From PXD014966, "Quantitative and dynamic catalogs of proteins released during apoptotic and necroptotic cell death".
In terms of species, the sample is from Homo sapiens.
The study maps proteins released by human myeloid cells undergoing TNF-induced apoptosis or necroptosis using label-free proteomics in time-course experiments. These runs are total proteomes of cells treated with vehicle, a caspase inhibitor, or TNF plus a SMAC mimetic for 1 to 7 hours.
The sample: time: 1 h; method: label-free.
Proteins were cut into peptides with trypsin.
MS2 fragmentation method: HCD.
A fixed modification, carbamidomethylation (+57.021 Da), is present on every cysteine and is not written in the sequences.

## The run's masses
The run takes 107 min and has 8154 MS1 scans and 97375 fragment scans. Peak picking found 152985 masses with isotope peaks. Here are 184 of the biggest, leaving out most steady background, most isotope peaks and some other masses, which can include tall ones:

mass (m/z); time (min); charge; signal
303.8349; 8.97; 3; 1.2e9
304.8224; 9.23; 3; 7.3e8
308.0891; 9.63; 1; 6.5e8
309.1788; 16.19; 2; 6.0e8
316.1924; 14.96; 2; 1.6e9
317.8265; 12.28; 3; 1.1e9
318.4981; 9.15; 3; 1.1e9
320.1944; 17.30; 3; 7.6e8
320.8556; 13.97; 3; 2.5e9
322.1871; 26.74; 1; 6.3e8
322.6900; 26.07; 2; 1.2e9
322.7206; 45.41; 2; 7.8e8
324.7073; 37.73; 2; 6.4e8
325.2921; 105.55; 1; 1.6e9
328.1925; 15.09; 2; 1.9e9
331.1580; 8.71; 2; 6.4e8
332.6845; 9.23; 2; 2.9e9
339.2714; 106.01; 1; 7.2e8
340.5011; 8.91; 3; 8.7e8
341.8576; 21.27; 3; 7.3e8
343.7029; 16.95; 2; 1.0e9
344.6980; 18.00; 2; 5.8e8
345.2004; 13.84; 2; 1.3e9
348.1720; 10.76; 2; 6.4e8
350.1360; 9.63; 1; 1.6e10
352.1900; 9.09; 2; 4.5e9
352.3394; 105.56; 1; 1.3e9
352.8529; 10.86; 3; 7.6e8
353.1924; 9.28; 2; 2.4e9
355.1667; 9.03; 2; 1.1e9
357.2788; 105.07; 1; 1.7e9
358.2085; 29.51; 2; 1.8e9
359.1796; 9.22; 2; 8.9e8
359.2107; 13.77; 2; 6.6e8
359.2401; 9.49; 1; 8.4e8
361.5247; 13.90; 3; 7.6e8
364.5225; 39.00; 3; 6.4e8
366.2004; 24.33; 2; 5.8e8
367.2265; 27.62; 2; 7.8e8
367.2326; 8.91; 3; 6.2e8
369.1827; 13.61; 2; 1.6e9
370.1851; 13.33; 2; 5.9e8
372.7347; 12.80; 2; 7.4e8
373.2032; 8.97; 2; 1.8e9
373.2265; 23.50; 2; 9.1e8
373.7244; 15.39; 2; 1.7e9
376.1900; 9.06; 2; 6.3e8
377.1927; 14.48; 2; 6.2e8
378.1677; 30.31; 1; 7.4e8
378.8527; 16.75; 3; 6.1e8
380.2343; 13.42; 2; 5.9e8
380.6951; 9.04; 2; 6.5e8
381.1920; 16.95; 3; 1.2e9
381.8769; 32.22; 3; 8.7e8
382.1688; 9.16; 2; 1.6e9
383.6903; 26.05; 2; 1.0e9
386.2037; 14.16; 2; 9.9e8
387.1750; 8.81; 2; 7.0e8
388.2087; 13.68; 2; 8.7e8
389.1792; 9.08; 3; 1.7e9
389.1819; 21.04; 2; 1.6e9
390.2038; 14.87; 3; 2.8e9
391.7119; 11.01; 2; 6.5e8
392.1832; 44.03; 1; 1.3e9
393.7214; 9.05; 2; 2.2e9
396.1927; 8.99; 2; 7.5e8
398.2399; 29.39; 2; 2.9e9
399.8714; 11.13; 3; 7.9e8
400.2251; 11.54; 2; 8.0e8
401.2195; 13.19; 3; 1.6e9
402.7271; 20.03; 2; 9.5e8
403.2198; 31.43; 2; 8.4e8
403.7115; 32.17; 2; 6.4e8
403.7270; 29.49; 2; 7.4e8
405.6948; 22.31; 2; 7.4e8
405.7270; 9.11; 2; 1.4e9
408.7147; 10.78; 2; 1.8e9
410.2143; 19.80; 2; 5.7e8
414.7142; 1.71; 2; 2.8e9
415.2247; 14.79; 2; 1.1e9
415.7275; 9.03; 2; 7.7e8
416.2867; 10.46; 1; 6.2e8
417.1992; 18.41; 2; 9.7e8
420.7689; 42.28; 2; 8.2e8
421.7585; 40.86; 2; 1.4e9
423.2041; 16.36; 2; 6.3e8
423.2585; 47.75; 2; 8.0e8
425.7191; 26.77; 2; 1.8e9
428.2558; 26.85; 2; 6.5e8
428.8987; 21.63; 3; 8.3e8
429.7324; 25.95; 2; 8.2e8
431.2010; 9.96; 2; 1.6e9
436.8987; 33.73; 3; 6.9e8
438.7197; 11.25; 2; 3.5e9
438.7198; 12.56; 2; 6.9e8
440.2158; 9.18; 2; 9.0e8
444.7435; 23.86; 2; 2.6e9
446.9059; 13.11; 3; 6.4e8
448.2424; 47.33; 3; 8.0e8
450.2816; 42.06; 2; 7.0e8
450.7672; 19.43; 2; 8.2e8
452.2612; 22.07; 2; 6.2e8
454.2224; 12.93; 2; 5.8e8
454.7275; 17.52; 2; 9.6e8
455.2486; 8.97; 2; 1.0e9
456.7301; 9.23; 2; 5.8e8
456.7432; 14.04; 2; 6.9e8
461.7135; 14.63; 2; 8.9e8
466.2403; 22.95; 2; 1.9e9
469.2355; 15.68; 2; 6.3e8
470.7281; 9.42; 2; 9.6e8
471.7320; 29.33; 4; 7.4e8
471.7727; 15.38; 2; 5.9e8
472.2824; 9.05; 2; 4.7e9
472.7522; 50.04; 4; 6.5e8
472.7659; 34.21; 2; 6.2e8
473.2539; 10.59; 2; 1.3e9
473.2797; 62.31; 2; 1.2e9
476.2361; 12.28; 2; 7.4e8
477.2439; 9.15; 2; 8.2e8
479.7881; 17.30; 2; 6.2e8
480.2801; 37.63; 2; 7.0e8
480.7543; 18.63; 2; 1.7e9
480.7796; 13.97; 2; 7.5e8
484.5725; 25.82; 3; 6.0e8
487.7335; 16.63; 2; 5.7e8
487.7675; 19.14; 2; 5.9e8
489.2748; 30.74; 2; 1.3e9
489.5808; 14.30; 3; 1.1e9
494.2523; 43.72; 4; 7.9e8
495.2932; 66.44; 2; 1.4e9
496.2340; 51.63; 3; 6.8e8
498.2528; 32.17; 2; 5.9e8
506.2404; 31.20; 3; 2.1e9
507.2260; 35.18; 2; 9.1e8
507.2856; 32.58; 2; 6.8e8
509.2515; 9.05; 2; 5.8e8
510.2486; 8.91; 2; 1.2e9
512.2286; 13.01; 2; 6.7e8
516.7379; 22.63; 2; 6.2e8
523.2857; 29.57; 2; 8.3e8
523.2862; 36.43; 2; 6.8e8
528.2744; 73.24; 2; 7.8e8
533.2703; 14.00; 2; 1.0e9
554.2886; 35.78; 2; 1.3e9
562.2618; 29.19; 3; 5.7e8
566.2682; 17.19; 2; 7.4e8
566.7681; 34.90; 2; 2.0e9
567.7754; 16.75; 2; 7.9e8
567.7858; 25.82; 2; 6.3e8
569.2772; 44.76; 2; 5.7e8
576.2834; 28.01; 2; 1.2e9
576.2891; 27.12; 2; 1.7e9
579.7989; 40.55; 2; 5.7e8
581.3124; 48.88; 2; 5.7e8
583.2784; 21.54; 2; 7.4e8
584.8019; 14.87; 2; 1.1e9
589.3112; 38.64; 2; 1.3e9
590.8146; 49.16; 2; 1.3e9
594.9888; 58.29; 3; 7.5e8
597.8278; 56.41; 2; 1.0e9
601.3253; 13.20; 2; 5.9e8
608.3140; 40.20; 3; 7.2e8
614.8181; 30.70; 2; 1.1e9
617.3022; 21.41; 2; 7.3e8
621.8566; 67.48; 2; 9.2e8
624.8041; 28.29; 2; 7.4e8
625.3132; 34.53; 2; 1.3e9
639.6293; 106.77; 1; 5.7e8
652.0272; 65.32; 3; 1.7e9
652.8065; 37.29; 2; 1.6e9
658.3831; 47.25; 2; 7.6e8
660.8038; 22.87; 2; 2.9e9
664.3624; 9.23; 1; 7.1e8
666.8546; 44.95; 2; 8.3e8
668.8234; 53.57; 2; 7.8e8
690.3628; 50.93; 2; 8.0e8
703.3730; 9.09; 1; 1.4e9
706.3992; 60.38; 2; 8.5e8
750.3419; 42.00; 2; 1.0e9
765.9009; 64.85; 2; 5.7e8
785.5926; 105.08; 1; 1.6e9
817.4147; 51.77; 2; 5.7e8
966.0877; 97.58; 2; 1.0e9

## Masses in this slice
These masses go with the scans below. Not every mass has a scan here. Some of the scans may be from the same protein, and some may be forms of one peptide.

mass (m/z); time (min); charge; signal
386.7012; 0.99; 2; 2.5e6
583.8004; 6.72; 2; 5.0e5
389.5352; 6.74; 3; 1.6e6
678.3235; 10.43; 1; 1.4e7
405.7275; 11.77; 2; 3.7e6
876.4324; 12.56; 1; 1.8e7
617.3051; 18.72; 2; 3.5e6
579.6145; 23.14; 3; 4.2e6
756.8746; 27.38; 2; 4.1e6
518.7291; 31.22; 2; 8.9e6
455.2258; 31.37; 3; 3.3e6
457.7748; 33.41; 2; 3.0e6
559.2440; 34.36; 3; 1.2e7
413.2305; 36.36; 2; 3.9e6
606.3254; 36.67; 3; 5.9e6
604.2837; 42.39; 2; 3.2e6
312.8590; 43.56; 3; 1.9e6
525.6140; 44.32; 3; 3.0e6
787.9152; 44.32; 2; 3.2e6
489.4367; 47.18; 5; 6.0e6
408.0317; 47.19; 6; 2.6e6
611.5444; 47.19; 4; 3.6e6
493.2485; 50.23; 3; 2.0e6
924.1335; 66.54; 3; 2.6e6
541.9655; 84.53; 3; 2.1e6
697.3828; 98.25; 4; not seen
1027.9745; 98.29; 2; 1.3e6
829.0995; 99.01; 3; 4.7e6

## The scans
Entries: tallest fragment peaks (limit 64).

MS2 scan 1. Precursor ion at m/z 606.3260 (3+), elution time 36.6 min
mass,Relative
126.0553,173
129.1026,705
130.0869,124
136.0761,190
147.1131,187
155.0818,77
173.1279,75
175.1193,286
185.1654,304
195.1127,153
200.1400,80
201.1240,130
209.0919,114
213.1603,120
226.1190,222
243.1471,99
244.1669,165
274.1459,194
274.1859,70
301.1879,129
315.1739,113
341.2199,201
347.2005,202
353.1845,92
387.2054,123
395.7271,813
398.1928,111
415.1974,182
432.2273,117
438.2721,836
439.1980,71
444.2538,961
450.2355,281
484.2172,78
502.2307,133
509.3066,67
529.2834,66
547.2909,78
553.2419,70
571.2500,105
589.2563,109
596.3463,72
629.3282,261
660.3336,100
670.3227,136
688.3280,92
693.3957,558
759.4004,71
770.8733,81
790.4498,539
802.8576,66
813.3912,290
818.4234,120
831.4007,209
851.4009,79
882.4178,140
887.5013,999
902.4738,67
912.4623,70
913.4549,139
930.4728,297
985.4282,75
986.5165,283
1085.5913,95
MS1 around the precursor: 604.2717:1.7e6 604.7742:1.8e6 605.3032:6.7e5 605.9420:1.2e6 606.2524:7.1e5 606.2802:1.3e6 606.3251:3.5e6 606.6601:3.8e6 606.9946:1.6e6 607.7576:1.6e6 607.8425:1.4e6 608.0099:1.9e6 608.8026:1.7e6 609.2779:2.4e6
Matches:
- NKPGPYSSVPPPSAPPPK, probability 0.99
Fragment ions: y1-H2O (129.1026), y1-NH3 (130.0869), imm(Y) (136.0761), y1 (147.1131), internal PG (155.0818), internal PP (195.1127), b2-NH3 (226.1190), b2 (243.1471), y2 (244.1669), y3 (341.2199), y7(2+) (347.2005), internal PPSA (353.1845), y8(2+) (395.7271), internal PGPY (415.1974), y4 (438.2721), y9(2+) (444.2538), internal PPPSA (450.2355), internal PGPYS (502.2307), y5 (509.3066), internal PPPSAP (547.2909), y6 (596.3463), y7 (693.3957), y8 (790.4498), b8-H2O (813.3912), b8 (831.4007), y9 (887.5013), a9 (902.4738), b9-H2O (912.4623), b9-NH3 (913.4549), b9 (930.4728)

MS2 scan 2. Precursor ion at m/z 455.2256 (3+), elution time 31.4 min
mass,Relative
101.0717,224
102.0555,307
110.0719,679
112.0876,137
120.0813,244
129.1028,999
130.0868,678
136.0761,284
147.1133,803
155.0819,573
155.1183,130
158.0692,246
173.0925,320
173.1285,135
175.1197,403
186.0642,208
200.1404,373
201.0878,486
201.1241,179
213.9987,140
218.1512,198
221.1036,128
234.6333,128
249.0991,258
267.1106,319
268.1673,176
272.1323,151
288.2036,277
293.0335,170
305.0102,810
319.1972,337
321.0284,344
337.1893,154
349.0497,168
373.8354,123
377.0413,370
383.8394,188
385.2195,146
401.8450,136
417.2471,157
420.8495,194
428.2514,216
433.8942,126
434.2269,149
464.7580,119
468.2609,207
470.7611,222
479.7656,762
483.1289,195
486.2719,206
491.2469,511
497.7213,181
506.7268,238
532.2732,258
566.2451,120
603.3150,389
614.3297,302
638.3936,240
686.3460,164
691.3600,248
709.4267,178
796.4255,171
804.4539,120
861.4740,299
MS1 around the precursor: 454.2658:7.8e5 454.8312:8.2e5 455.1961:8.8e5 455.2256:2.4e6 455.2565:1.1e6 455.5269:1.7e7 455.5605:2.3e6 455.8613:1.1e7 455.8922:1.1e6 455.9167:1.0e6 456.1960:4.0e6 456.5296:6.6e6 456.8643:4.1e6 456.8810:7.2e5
Matches:
- RDLTQM[Oxidation]ADELR, probability 0.90
Fragment ions: imm(Q) (101.0717), imm(E) (102.0555), imm(R-NH3) (112.0876), y1 (175.1197), b4-H2O(2+) (234.6333), b2 (272.1323), y2 (288.2036), b3 (385.2195), y3 (417.2471), p-CH4SO(3+) (433.8942), p-CH4SO(3+) M+1 (434.2269), b4-H2O (468.2609), b4 (486.2719), y4 (532.2732), y5 (603.3150), b5 (614.3297), y6-CH4SO (686.3460)

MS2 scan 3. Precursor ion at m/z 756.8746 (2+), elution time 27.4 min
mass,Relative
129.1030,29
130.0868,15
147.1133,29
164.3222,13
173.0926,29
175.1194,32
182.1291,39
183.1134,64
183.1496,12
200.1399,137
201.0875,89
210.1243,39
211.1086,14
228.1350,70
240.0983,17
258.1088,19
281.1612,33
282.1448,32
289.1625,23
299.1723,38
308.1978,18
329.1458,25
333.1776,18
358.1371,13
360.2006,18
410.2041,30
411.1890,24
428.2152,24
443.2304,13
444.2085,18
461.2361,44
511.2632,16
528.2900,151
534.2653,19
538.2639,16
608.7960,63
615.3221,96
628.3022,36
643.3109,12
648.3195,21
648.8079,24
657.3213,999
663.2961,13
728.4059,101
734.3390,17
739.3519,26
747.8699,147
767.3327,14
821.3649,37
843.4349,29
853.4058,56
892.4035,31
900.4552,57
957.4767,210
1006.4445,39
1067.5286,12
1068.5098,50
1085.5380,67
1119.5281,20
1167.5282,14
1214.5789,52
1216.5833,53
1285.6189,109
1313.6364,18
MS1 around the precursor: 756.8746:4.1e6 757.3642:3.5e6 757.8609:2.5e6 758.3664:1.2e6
Matches:
- QVAEQGGDLSPAANR, probability 0.99
Fragment ions: y1 (175.1194), a2 (200.1399), b2-H2O (210.1243), b2-NH3 (211.1086), b2 (228.1350), internal EQ-H2O (240.0983), internal EQ (258.1088), b3-H2O (281.1612), b3-NH3 (282.1448), y2 (289.1625), b3 (299.1723), internal AEQ (329.1458), internal QGGD (358.1371), y3 (360.2006), b4-H2O (410.2041), b4-NH3 (411.1890), b4 (428.2152), y5-NH3 (511.2632), y5 (528.2900), y11-H2O(2+) (534.2653), b5-H2O (538.2639), y6 (615.3221), y13(2+) (643.3109), y7 (728.4059), p-H2O(2+) (747.8699), b8-H2O (767.3327), y8 (843.4349), y9 (900.4552), y10 (957.4767), y11-H2O (1067.5286), y11-NH3 (1068.5098), y11 (1085.5380), y12 (1214.5789), y13 (1285.6189)
Another precursor seems to contribute: AEPPLNASASDQGEK (2+, m/z 757.36): y1 (147.1133), b2 (201.0875), y3 (333.1776), y4 (461.2361), y6 (663.2961), y8 (821.3649), y9 (892.4035), y10 (1006.4445), y11 (1119.5281), y12 (1216.5833), y13 (1313.6364)

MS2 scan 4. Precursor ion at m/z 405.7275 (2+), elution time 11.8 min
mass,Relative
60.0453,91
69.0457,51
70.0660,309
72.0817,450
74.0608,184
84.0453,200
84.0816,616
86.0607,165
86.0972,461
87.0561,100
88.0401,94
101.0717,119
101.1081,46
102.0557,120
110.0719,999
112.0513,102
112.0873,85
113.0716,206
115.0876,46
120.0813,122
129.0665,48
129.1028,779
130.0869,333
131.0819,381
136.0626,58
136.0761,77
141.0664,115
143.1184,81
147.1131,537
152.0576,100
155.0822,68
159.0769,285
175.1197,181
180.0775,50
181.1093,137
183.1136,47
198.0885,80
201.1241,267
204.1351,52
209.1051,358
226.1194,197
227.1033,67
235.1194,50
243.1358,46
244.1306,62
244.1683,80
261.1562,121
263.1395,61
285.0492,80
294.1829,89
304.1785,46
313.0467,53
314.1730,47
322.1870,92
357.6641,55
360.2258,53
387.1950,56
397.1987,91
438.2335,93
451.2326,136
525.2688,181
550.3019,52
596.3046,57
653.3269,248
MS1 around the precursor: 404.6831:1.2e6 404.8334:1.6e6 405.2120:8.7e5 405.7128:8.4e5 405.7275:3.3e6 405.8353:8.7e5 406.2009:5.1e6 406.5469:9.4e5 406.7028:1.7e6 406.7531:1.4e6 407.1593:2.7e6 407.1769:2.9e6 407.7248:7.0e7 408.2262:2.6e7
Matches:
- HAIEVNK, probability 0.99
Fragment ions: imm(V) (72.0817), imm(E-H2O) (84.0453), imm(K-NH3) (84.0816), imm(L/I) (86.0972), imm(N) (87.0561), imm(K) (101.1081), imm(E) (102.0557), imm(H) (110.0719), y1-H2O (129.1028), y1-NH3 (130.0869), y1 (147.1131), a2 (181.1093), b2 (209.1051), b4(2+) (226.1194), y2-NH3 (244.1306), y2 (261.1562), b3-H2O (304.1785), internal AIE (314.1730), b3 (322.1870), y3 (360.2258), b4 (451.2326), b5 (550.3019)

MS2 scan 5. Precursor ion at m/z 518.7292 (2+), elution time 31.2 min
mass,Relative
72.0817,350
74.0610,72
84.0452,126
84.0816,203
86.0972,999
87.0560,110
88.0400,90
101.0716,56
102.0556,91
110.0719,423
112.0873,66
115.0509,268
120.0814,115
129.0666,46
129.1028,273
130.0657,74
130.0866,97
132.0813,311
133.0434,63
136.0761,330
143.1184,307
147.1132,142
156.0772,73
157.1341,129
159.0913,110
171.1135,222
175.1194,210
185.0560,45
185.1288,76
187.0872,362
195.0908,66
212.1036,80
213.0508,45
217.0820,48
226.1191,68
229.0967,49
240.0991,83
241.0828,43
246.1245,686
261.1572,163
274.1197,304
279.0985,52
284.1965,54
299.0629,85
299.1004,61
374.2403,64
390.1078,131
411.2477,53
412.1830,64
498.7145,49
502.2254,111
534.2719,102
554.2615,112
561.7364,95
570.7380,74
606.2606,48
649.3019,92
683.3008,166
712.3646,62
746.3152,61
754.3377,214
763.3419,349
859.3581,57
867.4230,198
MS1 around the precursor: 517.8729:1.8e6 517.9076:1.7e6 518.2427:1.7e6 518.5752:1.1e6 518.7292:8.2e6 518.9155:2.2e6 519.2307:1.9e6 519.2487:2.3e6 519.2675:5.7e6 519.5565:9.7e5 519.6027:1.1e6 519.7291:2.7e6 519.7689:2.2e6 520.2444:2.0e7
Matches:
- SWNDCLNK, probability 0.99
Fragment ions: imm(K-NH3) (84.0816), imm(L/I) (86.0972), imm(N) (87.0560), imm(D) (88.0400), y1-H2O (129.1028), y1-NH3 (130.0866), imm(C(cam)) (133.0434), y1 (147.1132), imm(W) (159.0913), a2 (246.1245), y2 (261.1572), b2 (274.1197), y3 (374.2403), internal NDC (390.1078), y4 (534.2719), y5 (649.3019), y6-NH3 (746.3152), y6 (763.3419)

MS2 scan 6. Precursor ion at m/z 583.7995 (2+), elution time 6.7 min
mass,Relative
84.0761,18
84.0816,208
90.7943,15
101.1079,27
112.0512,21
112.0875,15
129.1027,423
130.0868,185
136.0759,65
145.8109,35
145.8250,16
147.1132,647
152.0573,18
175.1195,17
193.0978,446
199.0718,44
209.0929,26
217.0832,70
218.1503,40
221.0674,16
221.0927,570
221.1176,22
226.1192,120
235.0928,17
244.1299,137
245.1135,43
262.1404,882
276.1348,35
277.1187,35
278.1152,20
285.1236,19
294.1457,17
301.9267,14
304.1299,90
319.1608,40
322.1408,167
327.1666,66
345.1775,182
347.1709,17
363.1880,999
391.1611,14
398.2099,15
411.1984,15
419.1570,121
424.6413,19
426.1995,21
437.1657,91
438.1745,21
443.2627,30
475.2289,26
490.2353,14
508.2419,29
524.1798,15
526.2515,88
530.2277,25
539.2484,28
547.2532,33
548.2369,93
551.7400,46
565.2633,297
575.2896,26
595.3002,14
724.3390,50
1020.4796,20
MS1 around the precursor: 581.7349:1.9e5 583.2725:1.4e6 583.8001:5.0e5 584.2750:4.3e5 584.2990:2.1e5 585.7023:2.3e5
Matches:
- RAHTEEPQAK, probability 0.95
Fragment ions: imm(K-NH3) (84.0816), imm(K) (101.1079), imm(R-NH3) (112.0875), y1-H2O (129.1027), y1-NH3 (130.0868), y1 (147.1132), y2 (218.1503), b7(2+) (411.1984), y4 (443.2627), b8(2+) (475.2289), p-NH3(2+) (575.2896), b5 (595.3002), b6 (724.3390), b9 (1020.4796)

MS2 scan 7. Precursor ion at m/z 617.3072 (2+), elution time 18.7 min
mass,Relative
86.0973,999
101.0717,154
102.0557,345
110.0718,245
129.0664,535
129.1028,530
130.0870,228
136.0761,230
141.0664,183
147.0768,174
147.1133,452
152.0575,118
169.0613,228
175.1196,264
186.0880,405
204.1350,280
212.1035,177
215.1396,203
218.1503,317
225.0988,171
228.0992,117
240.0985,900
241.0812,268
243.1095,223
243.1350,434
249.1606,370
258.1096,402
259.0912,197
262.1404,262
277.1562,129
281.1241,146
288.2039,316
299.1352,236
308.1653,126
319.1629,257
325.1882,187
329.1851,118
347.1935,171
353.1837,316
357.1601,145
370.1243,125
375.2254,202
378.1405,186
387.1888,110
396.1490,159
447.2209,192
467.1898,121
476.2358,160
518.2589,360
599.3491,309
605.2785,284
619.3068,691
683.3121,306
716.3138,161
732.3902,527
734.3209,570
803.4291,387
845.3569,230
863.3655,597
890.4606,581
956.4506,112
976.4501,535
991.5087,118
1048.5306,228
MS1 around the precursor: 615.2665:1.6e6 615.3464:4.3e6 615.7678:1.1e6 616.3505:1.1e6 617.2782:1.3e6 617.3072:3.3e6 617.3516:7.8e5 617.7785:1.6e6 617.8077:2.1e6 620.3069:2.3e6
Matches:
- ANGTSALTAQN[Deamidated]GK, probability 0.98
Fragment ions: imm(L/I) (86.0973), imm(Q) (101.0717), y1-H2O (129.1028), y1-NH3 (130.0870), y1 (147.1133), b2-NH3 (169.0613), b2 (186.0880), y2 (204.1350), b3-H2O (225.0988), b3 (243.1095), y3 (319.1629), y4 (447.2209), y5 (518.2589), y6 (619.3068), y7 (732.3902), y8 (803.4291), y9 (890.4606), y10 (991.5087), y11 (1048.5306)

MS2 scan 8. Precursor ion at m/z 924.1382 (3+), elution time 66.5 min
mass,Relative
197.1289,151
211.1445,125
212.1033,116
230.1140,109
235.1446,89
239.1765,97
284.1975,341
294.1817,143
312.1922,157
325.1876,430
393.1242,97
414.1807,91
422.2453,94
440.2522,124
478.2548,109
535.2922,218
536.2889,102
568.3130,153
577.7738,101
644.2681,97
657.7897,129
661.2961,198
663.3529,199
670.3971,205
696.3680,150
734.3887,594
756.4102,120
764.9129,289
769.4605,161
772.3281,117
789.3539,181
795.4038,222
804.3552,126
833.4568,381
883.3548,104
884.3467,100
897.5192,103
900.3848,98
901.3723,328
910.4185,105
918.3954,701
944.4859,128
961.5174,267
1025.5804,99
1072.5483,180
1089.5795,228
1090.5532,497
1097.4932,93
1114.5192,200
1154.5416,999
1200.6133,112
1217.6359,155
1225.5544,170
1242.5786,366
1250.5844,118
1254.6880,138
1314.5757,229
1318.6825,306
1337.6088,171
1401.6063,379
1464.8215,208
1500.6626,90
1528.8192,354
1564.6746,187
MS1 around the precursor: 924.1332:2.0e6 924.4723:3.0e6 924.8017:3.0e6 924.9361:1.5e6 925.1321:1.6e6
Matches:
- NPSTNFQEPVQPLTQQQVAQM[Oxidation]QLK, probability 0.90
Fragment ions: internal PV (197.1289), internal PL (211.1445), b2 (212.1033), internal TQ (230.1140), internal PLT-H2O (294.1817), internal PLT (312.1922), internal PVQ (325.1876), internal QPLT (440.2522), y4 (535.2922), internal PLTQQ (568.3130), b6-NH3 (644.2681), b6 (661.2961), y5 (663.3529), internal PLTQQQ (696.3680), y6 (734.3887), y13(2+) (764.9129), y7-CH4SO (769.4605), b7-NH3 (772.3281), b7 (789.3539), y7 (833.4568), y8-CH4SO (897.5192), b8-H2O (900.3848), b8-NH3 (901.3723), b8 (918.3954), y8-NH3 (944.4859), y8 (961.5174), y9-CH4SO (1025.5804), y9-NH3 (1072.5483), y9 (1089.5795), b10-NH3 (1097.4932), b10 (1114.5192), y10-NH3 (1200.6133), y10 (1217.6359), b11-NH3 (1225.5544), b11 (1242.5786), y11-CH4SO (1254.6880), y11 (1318.6825), y13-CH4SO (1464.8215), y13 (1528.8192)
Another precursor seems to contribute: IAVYSCPFDGM[Oxidation]ITETK (2+, m/z 924.44): b3 (284.1975), y4 (478.2548), y8 (910.4185), y10 (1154.5416), y11 (1314.5757), y12 (1401.6063), y13 (1564.6746)

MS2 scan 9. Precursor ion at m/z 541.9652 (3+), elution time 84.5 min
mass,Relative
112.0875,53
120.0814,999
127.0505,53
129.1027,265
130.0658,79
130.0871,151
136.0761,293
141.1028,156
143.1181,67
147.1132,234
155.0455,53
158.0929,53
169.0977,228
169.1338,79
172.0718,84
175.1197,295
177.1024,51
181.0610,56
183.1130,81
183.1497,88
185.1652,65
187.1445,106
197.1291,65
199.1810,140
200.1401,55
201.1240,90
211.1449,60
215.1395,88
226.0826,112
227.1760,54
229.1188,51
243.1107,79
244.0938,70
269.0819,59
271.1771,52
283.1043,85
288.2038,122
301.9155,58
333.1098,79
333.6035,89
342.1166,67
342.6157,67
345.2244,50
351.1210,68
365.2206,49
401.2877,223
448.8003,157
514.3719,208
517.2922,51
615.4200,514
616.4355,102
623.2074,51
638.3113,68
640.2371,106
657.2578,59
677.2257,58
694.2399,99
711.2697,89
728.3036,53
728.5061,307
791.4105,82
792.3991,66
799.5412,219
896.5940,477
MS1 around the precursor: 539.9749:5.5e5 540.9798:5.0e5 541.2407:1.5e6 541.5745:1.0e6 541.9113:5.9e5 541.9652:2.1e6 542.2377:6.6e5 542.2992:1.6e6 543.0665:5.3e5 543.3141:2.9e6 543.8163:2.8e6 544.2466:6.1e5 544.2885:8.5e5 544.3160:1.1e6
Matches:
- GNENANGAPAITLLIR, probability 0.99
Fragment ions: imm(R-NH3) (112.0875), b2-NH3 (155.0455), y1-NH3 (158.0929), b2 (172.0718), y1 (175.1197), internal ANG (243.1107), y2-NH3 (271.1771), b3-H2O (283.1043), y2 (288.2038), y3 (401.2877), y8(2+) (448.8003), y4 (514.3719), y5 (615.4200), b7-NH3 (640.2371), b7 (657.2578), b8-NH3 (711.2697), b8 (728.3036), y6 (728.5061), y7 (799.5412), y8 (896.5940)

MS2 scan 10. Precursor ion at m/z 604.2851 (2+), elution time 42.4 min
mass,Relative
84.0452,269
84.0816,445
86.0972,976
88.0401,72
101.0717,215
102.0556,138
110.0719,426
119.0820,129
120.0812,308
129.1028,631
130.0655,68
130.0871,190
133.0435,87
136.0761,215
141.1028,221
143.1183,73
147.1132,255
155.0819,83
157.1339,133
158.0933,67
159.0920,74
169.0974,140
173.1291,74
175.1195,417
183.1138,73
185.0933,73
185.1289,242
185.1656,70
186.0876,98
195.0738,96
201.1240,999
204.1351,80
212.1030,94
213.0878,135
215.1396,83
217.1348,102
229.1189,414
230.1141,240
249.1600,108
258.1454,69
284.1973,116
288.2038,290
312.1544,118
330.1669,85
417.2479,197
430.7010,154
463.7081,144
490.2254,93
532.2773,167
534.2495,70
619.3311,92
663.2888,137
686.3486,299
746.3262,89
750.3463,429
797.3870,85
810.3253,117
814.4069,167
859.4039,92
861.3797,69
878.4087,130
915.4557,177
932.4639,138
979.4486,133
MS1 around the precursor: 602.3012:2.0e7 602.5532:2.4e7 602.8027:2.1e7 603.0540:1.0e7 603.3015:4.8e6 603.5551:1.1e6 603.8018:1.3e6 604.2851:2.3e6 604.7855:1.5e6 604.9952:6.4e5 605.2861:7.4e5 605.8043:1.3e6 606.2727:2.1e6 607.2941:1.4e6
Against scan 2, this peptide measures about 156.10 Da lighter. The peaks in common include that scan's y1, y2, y3 and y4. Moved by the same mass: that scan's b3 to 229.1189 (b2 here), b4 to 330.1669 (b3 here).
Matches:
- DLTQM[Oxidation]ADELR, probability 0.99
Fragment ions: imm(E-H2O) (84.0452), imm(L/I) (86.0972), a1 (88.0401), imm(Q) (101.0717), imm(E) (102.0556), y1-NH3 (158.0933), y1 (175.1195), a2 (201.1240), b2 (229.1189), y2 (288.2038), b3-H2O (312.1544), b3 (330.1669), y3 (417.2479), y7-H2O(2+) (430.7010), y8(2+) (490.2254), y4 (532.2773), y6-CH4SO (686.3486), y6 (750.3463), y7-CH4SO (814.4069), y7-NH3 (861.3797), y7 (878.4087), y8-CH4SO (915.4557), y8 (979.4486)

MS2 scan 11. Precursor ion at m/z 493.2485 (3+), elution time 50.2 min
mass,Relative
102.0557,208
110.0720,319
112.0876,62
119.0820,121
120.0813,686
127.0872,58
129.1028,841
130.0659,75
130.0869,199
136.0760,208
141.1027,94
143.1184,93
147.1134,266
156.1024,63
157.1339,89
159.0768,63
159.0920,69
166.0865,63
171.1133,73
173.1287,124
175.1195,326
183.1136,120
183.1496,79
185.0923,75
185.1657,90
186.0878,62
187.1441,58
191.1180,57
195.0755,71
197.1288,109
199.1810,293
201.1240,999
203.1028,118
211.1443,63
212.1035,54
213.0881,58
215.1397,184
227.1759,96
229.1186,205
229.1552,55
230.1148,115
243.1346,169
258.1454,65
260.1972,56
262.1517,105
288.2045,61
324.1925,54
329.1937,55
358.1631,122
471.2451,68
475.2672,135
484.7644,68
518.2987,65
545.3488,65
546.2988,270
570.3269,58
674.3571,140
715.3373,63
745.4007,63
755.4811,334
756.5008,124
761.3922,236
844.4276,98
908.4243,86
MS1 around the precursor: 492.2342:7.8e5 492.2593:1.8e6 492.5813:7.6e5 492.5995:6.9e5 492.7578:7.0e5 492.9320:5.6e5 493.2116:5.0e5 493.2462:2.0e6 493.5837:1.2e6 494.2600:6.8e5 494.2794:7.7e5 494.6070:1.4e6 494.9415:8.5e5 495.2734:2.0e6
Matches:
- DIELVM[Oxidation]SQANVSR, probability 0.99
Fragment ions: imm(E) (102.0557), imm(R-NH3) (112.0876), y1 (175.1195), a2 (201.1240), b2 (229.1186), y2 (262.1517), b3 (358.1631), b4 (471.2451), y4 (475.2672), y5 (546.2988), y6 (674.3571), y7 (761.3922), y8-CH4SO (844.4276), y8 (908.4243)

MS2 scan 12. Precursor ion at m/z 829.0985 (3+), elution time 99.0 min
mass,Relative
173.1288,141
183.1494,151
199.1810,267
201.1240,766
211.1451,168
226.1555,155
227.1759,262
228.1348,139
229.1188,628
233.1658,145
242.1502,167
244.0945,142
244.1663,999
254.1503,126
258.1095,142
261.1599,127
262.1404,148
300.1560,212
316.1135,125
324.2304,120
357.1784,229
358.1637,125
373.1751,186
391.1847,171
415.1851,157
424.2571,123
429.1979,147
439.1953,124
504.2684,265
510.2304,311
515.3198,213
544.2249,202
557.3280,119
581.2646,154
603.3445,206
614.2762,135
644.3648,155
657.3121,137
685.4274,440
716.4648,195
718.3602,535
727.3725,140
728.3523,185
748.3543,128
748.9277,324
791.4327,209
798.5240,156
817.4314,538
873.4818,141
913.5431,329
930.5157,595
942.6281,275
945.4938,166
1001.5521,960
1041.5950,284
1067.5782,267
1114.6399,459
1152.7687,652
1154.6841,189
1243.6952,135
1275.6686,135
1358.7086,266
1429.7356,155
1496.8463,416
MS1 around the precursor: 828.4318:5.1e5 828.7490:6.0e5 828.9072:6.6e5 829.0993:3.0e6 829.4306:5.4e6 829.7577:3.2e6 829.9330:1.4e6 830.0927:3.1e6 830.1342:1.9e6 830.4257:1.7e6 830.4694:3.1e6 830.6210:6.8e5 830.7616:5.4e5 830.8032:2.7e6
Matches:
- ASLDSMLGGLEQELQDLGIATVPK, probability 0.90
Fragment ions: y2-H2O (226.1555), y2 (244.1663), b3-H2O (254.1503), y5 (515.3198), y7 (685.4274), y8 (798.5240), y9 (913.5431), y10 (1041.5950), y11 (1154.6841)

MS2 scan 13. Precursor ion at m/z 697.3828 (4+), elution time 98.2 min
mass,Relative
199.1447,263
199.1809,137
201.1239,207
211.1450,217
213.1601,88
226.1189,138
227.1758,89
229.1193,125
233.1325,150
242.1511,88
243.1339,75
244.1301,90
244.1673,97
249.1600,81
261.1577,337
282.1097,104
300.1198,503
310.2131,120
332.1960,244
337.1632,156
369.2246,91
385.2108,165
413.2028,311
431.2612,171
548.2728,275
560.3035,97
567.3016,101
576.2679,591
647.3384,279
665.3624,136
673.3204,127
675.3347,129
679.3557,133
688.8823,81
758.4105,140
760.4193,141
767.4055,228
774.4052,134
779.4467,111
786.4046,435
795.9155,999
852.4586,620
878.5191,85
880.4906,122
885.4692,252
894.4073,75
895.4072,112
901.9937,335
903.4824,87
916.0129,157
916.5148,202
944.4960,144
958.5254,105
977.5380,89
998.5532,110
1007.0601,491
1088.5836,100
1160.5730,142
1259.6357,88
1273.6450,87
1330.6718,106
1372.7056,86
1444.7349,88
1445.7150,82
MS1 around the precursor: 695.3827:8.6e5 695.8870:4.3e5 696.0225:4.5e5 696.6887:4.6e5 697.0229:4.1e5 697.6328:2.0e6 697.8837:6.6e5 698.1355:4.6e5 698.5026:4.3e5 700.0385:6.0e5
Matches:
- VVPSDLYPLVLGFLRDNQLSEVANK, probability 0.99
Fragment ions: b2 (199.1447), internal LS (201.1239), internal PL (211.1450), internal LV (213.1601), internal DL (229.1193), internal QL (242.1511), y2-NH3 (244.1301), y2 (261.1577), internal PSD-H2O (282.1097), internal PSD (300.1198), internal PLV (310.2131), y3 (332.1960), internal PSDL (413.2028), y4 (431.2612), y5 (560.3035), internal PSDLY (576.2679), y6 (647.3384), internal PSDLYP (673.3204), y7 (760.4193), y13(2+) (767.4055), b7 (774.4052), y14(2+) (795.9155), y15(2+) (852.4586), y16(2+) (901.9937), y17(2+) (958.5254), y18-NH3(2+) (998.5532), y18(2+) (1007.0601), y19(2+) (1088.5836), y11 (1273.6450)

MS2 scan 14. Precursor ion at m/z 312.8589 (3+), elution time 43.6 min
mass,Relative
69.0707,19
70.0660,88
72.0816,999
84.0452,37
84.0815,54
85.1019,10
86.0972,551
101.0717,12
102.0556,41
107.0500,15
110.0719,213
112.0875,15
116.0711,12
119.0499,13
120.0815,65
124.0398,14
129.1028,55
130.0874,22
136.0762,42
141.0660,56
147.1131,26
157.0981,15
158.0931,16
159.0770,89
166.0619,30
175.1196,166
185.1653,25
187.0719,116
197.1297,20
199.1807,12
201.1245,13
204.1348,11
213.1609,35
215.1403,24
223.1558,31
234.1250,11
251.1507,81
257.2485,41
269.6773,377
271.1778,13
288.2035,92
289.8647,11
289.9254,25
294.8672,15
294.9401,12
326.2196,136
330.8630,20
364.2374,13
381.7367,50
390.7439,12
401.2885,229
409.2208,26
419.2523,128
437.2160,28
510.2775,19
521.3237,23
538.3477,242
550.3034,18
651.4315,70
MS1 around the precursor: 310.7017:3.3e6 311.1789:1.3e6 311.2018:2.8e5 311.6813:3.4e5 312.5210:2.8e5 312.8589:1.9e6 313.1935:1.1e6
Matches:
- VGEIHLLR, probability 0.99
Fragment ions: imm(V) (72.0816), imm(E-H2O) (84.0452), imm(L/I) (86.0972), imm(E) (102.0556), imm(H) (110.0719), imm(R-NH3) (112.0875), a2 (129.1028), b2 (157.0981), y1-NH3 (158.0931), internal GE-CO (159.0770), y1 (175.1196), internal GE (187.0719), internal IH-CO (223.1558), internal IH (251.1507), y4(2+) (269.6773), y2-NH3 (271.1778), y2 (288.2035), y5(2+) (326.2196), internal IHL (364.2374), y6(2+) (390.7439), y3 (401.2885), y7(2+) (419.2523), internal GEIH (437.2160), y4-NH3 (521.3237), y4 (538.3477), y5 (651.4315)

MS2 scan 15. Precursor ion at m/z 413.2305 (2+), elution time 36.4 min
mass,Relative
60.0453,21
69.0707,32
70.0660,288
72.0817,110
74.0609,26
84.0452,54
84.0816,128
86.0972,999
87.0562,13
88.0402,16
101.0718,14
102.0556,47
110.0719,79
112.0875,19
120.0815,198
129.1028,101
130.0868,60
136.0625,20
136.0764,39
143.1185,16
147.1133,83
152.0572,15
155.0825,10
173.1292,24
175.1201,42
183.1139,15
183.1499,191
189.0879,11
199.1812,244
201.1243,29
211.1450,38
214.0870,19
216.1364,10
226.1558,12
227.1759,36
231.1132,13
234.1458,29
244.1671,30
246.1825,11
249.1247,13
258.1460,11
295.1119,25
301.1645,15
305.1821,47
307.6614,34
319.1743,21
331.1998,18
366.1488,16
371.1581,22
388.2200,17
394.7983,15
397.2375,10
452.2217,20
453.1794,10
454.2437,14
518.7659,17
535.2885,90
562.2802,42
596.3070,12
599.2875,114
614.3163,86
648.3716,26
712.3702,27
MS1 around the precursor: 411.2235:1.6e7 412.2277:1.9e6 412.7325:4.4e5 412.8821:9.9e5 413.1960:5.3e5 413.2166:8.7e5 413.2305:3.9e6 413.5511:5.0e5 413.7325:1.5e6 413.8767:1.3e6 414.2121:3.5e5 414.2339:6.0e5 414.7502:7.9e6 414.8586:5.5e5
Matches:
- IIFM[Oxidation]ASK, probability 0.99
Fragment ions: imm(S) (60.0453), imm(K-NH3) (84.0816), imm(L/I) (86.0972), imm(F) (120.0815), y1-H2O (129.1028), y1-NH3 (130.0868), y1 (147.1133), a2 (199.1812), y2-H2O (216.1364), b2 (227.1759), y2 (234.1458), internal FM[Oxidation] (295.1119), y3 (305.1821), internal FM[Oxidation]A (366.1488), y4-CH4SO (388.2200), y4 (452.2217), internal FM[Oxidation]AS (453.1794), y5-CH4SO (535.2885), y5 (599.2875), y6-CH4SO (648.3716), y6 (712.3702)

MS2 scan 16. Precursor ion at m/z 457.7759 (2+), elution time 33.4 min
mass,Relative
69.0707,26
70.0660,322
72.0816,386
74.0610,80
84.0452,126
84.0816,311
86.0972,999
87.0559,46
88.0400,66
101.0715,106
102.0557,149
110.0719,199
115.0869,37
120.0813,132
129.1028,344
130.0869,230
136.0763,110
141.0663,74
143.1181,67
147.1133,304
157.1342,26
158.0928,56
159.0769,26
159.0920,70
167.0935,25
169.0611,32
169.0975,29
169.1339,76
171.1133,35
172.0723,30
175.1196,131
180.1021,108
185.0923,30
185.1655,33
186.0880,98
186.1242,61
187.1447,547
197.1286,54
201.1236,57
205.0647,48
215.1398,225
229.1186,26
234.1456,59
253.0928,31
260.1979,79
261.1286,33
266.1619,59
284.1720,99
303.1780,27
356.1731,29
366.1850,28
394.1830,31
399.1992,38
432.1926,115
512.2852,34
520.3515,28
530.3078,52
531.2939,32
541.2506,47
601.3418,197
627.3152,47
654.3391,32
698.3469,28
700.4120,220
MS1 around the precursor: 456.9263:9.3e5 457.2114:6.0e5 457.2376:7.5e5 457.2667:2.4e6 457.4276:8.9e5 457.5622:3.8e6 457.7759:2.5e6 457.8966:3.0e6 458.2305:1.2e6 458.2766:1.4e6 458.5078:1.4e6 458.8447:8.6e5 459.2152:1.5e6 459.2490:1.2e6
Matches:
- TLVANQLR, probability 0.95
Fragment ions: imm(V) (72.0816), a1 (74.0610), imm(Q-NH3) (84.0452), imm(L/I) (86.0972), imm(N) (87.0559), imm(Q) (101.0715), internal VA-CO (143.1181), y1-NH3 (158.0928), internal VA (171.1133), y1 (175.1196), internal AN (186.0880), a2 (187.1447), b2-H2O (197.1286), b2 (215.1398), y4 (530.3078), y5 (601.3418), y6 (700.4120)

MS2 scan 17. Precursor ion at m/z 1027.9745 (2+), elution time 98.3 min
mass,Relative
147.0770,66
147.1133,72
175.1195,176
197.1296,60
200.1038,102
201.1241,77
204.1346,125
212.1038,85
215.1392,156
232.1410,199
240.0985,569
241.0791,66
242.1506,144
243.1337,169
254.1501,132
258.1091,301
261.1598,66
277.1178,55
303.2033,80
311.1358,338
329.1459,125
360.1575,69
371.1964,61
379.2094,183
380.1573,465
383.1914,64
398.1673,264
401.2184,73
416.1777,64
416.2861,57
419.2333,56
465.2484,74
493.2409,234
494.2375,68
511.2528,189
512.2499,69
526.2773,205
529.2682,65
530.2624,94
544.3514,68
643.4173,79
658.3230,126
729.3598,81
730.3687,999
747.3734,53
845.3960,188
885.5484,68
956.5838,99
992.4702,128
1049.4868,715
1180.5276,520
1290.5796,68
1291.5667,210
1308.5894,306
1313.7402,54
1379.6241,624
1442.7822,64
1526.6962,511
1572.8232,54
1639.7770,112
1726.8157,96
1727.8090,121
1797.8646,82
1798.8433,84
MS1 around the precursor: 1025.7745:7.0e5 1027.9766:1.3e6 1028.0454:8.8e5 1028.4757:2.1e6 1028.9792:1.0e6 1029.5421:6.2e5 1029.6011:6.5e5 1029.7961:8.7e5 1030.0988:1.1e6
Matches:
- EQASLFAQMGFDGFFFGR, probability 0.99
Fragment ions: y1 (175.1195), internal QA (200.1038), internal SL (201.1241), y2 (232.1410), b2-H2O (240.0985), b2-NH3 (241.0791), b2 (258.1091), internal LF (261.1598), b3-H2O (311.1358), b3 (329.1459), y3 (379.2094), b4-H2O (398.1673), b4 (416.1777), internal ASLF (419.2333), b5-H2O (511.2528), y4 (526.2773), b5 (529.2682), b6-H2O (658.3230), b7-H2O (729.3598), y6 (730.3687), b7 (747.3734), y7 (845.3960), y8 (992.4702), y9 (1049.4868), y10 (1180.5276), y11-H2O (1290.5796), y11-NH3 (1291.5667), y11 (1308.5894), y12 (1379.6241), y13 (1526.6962), y14 (1639.7770), y15 (1726.8157), y15 M+1 (1727.8090)

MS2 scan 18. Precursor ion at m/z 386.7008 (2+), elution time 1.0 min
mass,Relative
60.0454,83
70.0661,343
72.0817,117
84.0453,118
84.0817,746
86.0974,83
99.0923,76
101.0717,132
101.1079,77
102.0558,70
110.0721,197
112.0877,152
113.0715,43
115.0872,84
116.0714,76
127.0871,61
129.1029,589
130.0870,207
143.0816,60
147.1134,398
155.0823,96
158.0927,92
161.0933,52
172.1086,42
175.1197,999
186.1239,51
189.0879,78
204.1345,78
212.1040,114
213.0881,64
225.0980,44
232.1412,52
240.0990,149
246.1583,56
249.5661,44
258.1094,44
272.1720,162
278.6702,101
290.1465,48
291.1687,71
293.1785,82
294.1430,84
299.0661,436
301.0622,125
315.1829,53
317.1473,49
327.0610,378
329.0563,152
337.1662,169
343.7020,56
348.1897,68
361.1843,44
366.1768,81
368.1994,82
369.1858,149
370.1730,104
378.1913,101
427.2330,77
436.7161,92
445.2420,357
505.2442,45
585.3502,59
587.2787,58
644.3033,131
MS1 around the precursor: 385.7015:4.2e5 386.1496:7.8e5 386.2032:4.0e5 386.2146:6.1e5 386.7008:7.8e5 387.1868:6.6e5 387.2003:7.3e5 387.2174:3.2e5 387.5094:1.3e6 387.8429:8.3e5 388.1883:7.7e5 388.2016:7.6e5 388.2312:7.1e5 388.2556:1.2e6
Matches:
- KGPEEGR, probability 0.95
Fragment ions: imm(P) (70.0661), imm(E-H2O) (84.0453), imm(K-NH3) (84.0817), a1 (101.1079), imm(E) (102.0558), imm(R-NH3) (112.0877), y1-NH3 (158.0927), y1 (175.1197), b2 (186.1239), y2 (232.1412), y5(2+) (294.1430), y3 (361.1843), p-NH3(2+) (378.1913), y5 (587.2787), y6 (644.3033)

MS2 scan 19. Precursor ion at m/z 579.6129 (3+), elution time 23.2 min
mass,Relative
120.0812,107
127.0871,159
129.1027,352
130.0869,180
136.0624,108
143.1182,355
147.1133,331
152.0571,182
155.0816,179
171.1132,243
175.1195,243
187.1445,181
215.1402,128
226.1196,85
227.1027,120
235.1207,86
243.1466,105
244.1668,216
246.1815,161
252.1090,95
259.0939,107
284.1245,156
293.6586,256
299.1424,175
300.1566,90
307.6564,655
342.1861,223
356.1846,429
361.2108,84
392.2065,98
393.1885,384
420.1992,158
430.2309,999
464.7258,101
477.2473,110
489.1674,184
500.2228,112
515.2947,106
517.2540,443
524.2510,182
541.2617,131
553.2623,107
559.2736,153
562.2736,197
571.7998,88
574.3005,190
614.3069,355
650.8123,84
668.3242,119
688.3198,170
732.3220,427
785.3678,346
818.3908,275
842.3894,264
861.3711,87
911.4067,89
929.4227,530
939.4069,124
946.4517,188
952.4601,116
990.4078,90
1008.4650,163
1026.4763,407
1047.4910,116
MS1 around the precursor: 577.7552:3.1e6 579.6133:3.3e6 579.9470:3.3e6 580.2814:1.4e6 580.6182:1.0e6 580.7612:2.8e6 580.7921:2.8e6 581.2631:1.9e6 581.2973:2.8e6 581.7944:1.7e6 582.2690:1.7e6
Matches:
- GPQHPPPPSGPEEPGEK, probability 0.99
Fragment ions: a2 (127.0871), y1-H2O (129.1027), y1-NH3 (130.0869), y1 (147.1133), b2 (155.0816), internal PQ (226.1196), internal PE (227.1027), internal HP (235.1207), internal EE (259.0939), internal GPE (284.1245), b6-NH3(2+) (299.1424), b6(2+) (307.6564), b7(2+) (356.1846), a4 (392.2065), y7(2+) (393.1885), b4 (420.1992), y4 (430.2309), b5-NH3 (500.2228), b5 (517.2540), y5-H2O (541.2617), y11-H2O(2+) (553.2623), y5 (559.2736), y11(2+) (562.2736), b6 (614.3069), y13-NH3(2+) (650.8123), y6 (688.3198), y7 (785.3678), y8 (842.3894), y9-H2O (911.4067), y9 (929.4227), b10 (952.4601), y10-H2O (1008.4650), y10 (1026.4763)

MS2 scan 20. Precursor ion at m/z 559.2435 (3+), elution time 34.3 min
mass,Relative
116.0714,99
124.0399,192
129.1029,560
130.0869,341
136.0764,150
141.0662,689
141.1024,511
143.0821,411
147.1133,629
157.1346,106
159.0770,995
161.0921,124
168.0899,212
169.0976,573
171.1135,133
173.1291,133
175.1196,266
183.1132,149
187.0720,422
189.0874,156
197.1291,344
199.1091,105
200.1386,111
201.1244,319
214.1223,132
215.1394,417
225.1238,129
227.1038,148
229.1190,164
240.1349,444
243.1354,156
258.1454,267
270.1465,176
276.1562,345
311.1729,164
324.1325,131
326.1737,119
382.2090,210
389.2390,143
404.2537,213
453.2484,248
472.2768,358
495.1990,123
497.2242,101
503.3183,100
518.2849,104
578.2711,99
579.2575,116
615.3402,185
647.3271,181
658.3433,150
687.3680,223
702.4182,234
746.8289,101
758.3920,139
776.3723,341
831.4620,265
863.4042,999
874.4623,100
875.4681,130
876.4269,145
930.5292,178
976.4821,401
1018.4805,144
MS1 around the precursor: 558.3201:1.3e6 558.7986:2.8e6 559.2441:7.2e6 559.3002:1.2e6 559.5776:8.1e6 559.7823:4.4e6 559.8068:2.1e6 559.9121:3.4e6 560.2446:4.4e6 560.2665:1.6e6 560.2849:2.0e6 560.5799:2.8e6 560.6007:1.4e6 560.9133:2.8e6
Matches:
- GEPAAAAAPEAGASPVEK, carrying an iron(III) ion in place of three protons (+52.911 Da) at an undetermined site, probability 0.40
Fragment ions: y1-H2O (129.1029), y1-NH3 (130.0869), y1 (147.1133), a2 (159.0770), b2 (187.0720), internal PAA (240.1349), y2-H2O (258.1454), y2 (276.1562), internal PAAA (311.1729), internal PVE (326.1737), internal PAAAA (382.2090), internal PAAAAA (453.2484), y4 (472.2768), y16(3+) (497.2242), y7 (687.3680)

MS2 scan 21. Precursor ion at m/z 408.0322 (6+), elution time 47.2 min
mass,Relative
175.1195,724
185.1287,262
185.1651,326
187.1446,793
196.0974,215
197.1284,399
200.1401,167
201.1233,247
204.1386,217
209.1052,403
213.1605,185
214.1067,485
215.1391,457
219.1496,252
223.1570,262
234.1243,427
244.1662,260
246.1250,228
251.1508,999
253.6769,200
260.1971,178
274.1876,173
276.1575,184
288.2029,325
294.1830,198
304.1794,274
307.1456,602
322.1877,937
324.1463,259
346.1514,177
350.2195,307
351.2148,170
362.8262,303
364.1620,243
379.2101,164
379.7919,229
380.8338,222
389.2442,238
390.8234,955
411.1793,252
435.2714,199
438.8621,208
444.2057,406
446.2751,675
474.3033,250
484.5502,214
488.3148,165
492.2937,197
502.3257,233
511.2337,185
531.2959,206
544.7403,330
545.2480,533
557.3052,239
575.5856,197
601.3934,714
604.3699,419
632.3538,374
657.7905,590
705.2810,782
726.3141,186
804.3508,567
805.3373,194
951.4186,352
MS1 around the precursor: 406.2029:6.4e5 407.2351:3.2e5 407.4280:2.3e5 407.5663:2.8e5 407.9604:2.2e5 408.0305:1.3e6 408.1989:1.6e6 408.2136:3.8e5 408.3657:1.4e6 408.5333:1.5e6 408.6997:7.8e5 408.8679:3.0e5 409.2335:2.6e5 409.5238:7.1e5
Matches:
- VIHALGQSWHPEHFVCTHCK, probability 0.99
Fragment ions: a2 (185.1651), b2 (213.1605), y2 (307.1456), internal IHA (322.1877), internal HPE-H2O (346.1514), b3 (350.2195), internal HPE (364.1620), internal HALG (379.2101), internal SWH (411.1793), internal IHAL (435.2714), y10(3+) (438.8621), y3 (444.2057), y11(3+) (484.5502), internal PEHF (511.2337), y8(2+) (544.7403), y4 (545.2480), y13(3+) (575.5856), y10(2+) (657.7905), y5 (705.2810), y11(2+) (726.3141), y6 (804.3508), y7 (951.4186)

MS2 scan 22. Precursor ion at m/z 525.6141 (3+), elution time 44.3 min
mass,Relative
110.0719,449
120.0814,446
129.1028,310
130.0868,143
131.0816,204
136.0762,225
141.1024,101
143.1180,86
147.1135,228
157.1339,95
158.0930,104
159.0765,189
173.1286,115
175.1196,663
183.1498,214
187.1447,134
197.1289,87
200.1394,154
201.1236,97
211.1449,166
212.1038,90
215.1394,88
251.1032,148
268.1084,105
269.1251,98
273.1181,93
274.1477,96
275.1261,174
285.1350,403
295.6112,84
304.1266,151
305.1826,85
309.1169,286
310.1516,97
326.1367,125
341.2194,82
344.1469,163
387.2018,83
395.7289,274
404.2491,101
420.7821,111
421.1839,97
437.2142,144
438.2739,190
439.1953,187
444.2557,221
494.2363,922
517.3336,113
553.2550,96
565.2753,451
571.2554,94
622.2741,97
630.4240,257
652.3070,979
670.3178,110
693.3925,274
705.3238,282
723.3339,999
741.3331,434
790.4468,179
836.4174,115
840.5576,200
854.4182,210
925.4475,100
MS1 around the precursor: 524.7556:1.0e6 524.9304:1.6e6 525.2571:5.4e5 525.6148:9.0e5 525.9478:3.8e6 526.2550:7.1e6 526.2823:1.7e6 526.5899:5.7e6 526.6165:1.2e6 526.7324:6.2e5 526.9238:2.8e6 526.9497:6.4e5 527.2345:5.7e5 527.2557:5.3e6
Against scan 1, this peptide measures about 242.14 Da lighter. Shared peaks include scan 1's y1, y3, y4, y7, y8, y8(2+) and y9(2+).
Matches:
- PGPYSSVPPPSAPPPK, probability 0.90
Fragment ions: y1-H2O (129.1028), y1-NH3 (130.0868), imm(Y) (136.0762), y1 (147.1135), y3 (341.2194), y8(2+) (395.7289), y4 (438.2739), y9(2+) (444.2557), b6-H2O (571.2554), b7-H2O (670.3178), y7 (693.3925), y8 (790.4468)

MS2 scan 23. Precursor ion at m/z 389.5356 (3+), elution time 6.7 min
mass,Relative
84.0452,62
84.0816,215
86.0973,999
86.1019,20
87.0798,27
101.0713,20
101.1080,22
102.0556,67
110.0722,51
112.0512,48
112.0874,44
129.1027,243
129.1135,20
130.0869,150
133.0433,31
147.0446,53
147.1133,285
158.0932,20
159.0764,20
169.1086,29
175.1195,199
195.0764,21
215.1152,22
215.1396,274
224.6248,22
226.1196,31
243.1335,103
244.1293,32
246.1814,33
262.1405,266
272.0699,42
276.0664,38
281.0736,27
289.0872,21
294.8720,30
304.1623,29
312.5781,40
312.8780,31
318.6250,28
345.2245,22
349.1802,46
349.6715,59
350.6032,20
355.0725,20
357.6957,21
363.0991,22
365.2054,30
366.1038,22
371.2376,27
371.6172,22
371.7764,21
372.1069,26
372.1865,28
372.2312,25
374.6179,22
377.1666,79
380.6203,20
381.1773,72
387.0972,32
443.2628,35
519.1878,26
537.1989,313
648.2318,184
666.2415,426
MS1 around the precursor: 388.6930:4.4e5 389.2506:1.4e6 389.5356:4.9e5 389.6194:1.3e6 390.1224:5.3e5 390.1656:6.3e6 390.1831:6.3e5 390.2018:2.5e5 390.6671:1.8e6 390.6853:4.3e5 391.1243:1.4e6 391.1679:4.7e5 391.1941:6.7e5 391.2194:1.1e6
Matches:
- RAHTEEPQAK, probability 0.90
Fragment ions: imm(E-H2O) (84.0452), imm(K-NH3) (84.0816), imm(Q) (101.0713), imm(K) (101.1080), imm(E) (102.0556), imm(H) (110.0722), imm(R-NH3) (112.0874), y1-H2O (129.1027), a1 (129.1135), y1-NH3 (130.0869), y1 (147.1133), b4-H2O(2+) (224.6248), b3 (365.2054), y4 (443.2628)

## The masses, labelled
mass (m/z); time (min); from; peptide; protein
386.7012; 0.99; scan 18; KGPEEGR; DGKZ
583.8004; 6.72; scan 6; RAHTEEPQAK; ELAC2
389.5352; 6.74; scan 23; RAHTEEPQAK; ELAC2
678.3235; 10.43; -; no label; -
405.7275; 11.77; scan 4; HAIEVNK; CDC23
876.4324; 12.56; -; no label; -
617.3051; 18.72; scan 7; ANGTSALTAQN[Deamidated]GK; NOLC1
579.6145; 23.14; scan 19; GPQHPPPPSGPEEPGEK; DIAPH3
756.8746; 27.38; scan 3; QVAEQGGDLSPAANR; STK10
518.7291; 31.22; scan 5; SWNDCLNK; SUPT16H
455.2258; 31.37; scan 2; RDLTQM[Oxidation]ADELR; NAA10
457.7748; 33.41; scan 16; TLVANQLR; MAN2B1
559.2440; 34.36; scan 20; GEPAAAAAPEAGASPVEK with an iron(III) ion in place of three protons (+52.911 Da); the site is not settled (only a guess); MARCKS, if the peptide is right
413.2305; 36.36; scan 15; IIFM[Oxidation]ASK; SUPT16H
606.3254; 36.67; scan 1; NKPGPYSSVPPPSAPPPK; NOLC1
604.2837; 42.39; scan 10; DLTQM[Oxidation]ADELR; NAA10
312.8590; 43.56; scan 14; VGEIHLLR; STAT6
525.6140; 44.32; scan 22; PGPYSSVPPPSAPPPK; NOLC1
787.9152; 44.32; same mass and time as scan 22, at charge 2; PGPYSSVPPPSAPPPK; NOLC1
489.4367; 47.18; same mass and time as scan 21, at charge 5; VIHALGQSWHPEHFVCTHCK; LPXN
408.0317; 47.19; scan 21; VIHALGQSWHPEHFVCTHCK; LPXN
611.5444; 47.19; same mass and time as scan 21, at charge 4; VIHALGQSWHPEHFVCTHCK; LPXN
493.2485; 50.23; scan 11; DIELVM[Oxidation]SQANVSR; NACA
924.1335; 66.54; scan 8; NPSTNFQEPVQPLTQQQVAQM[Oxidation]QLK; SRM
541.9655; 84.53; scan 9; GNENANGAPAITLLIR; SUPT16H
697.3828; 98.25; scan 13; VVPSDLYPLVLGFLRDNQLSEVANK; NOLC1
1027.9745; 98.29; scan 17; EQASLFAQMGFDGFFFGR; MAN2B1
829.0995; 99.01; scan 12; ASLDSMLGGLEQELQDLGIATVPK; LPXN

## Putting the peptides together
- Scans 1, 7, 13 and 22: 4 peptides of Nucleolar and coiled-body phosphoprotein 1 (NOLC1, Q14978). These scans cover residues 9-33, 284-301 and 546-558 of its 699 residues.
- Scans 2 and 10: 2 peptides of N-alpha-acetyltransferase 10 (NAA10, P41227). These scans cover residues 149-159 of its 235 residues.
- Scans 5, 9 and 15: 3 peptides of FACT complex subunit SPT16 (SUPT16H, Q9Y5B9). These scans cover residues 73-79, 93-108 and 149-156 of its 1047 residues.
- Scans 12 and 21: 2 peptides of Leupaxin (LPXN, O60711). These scans cover residues 126-149 and 163-182 of its 386 residues.
- Scans 16 and 17: 2 peptides of Lysosomal alpha-mannosidase (MAN2B1, O00754). These scans cover residues 203-220 and 955-962 of its 1011 residues.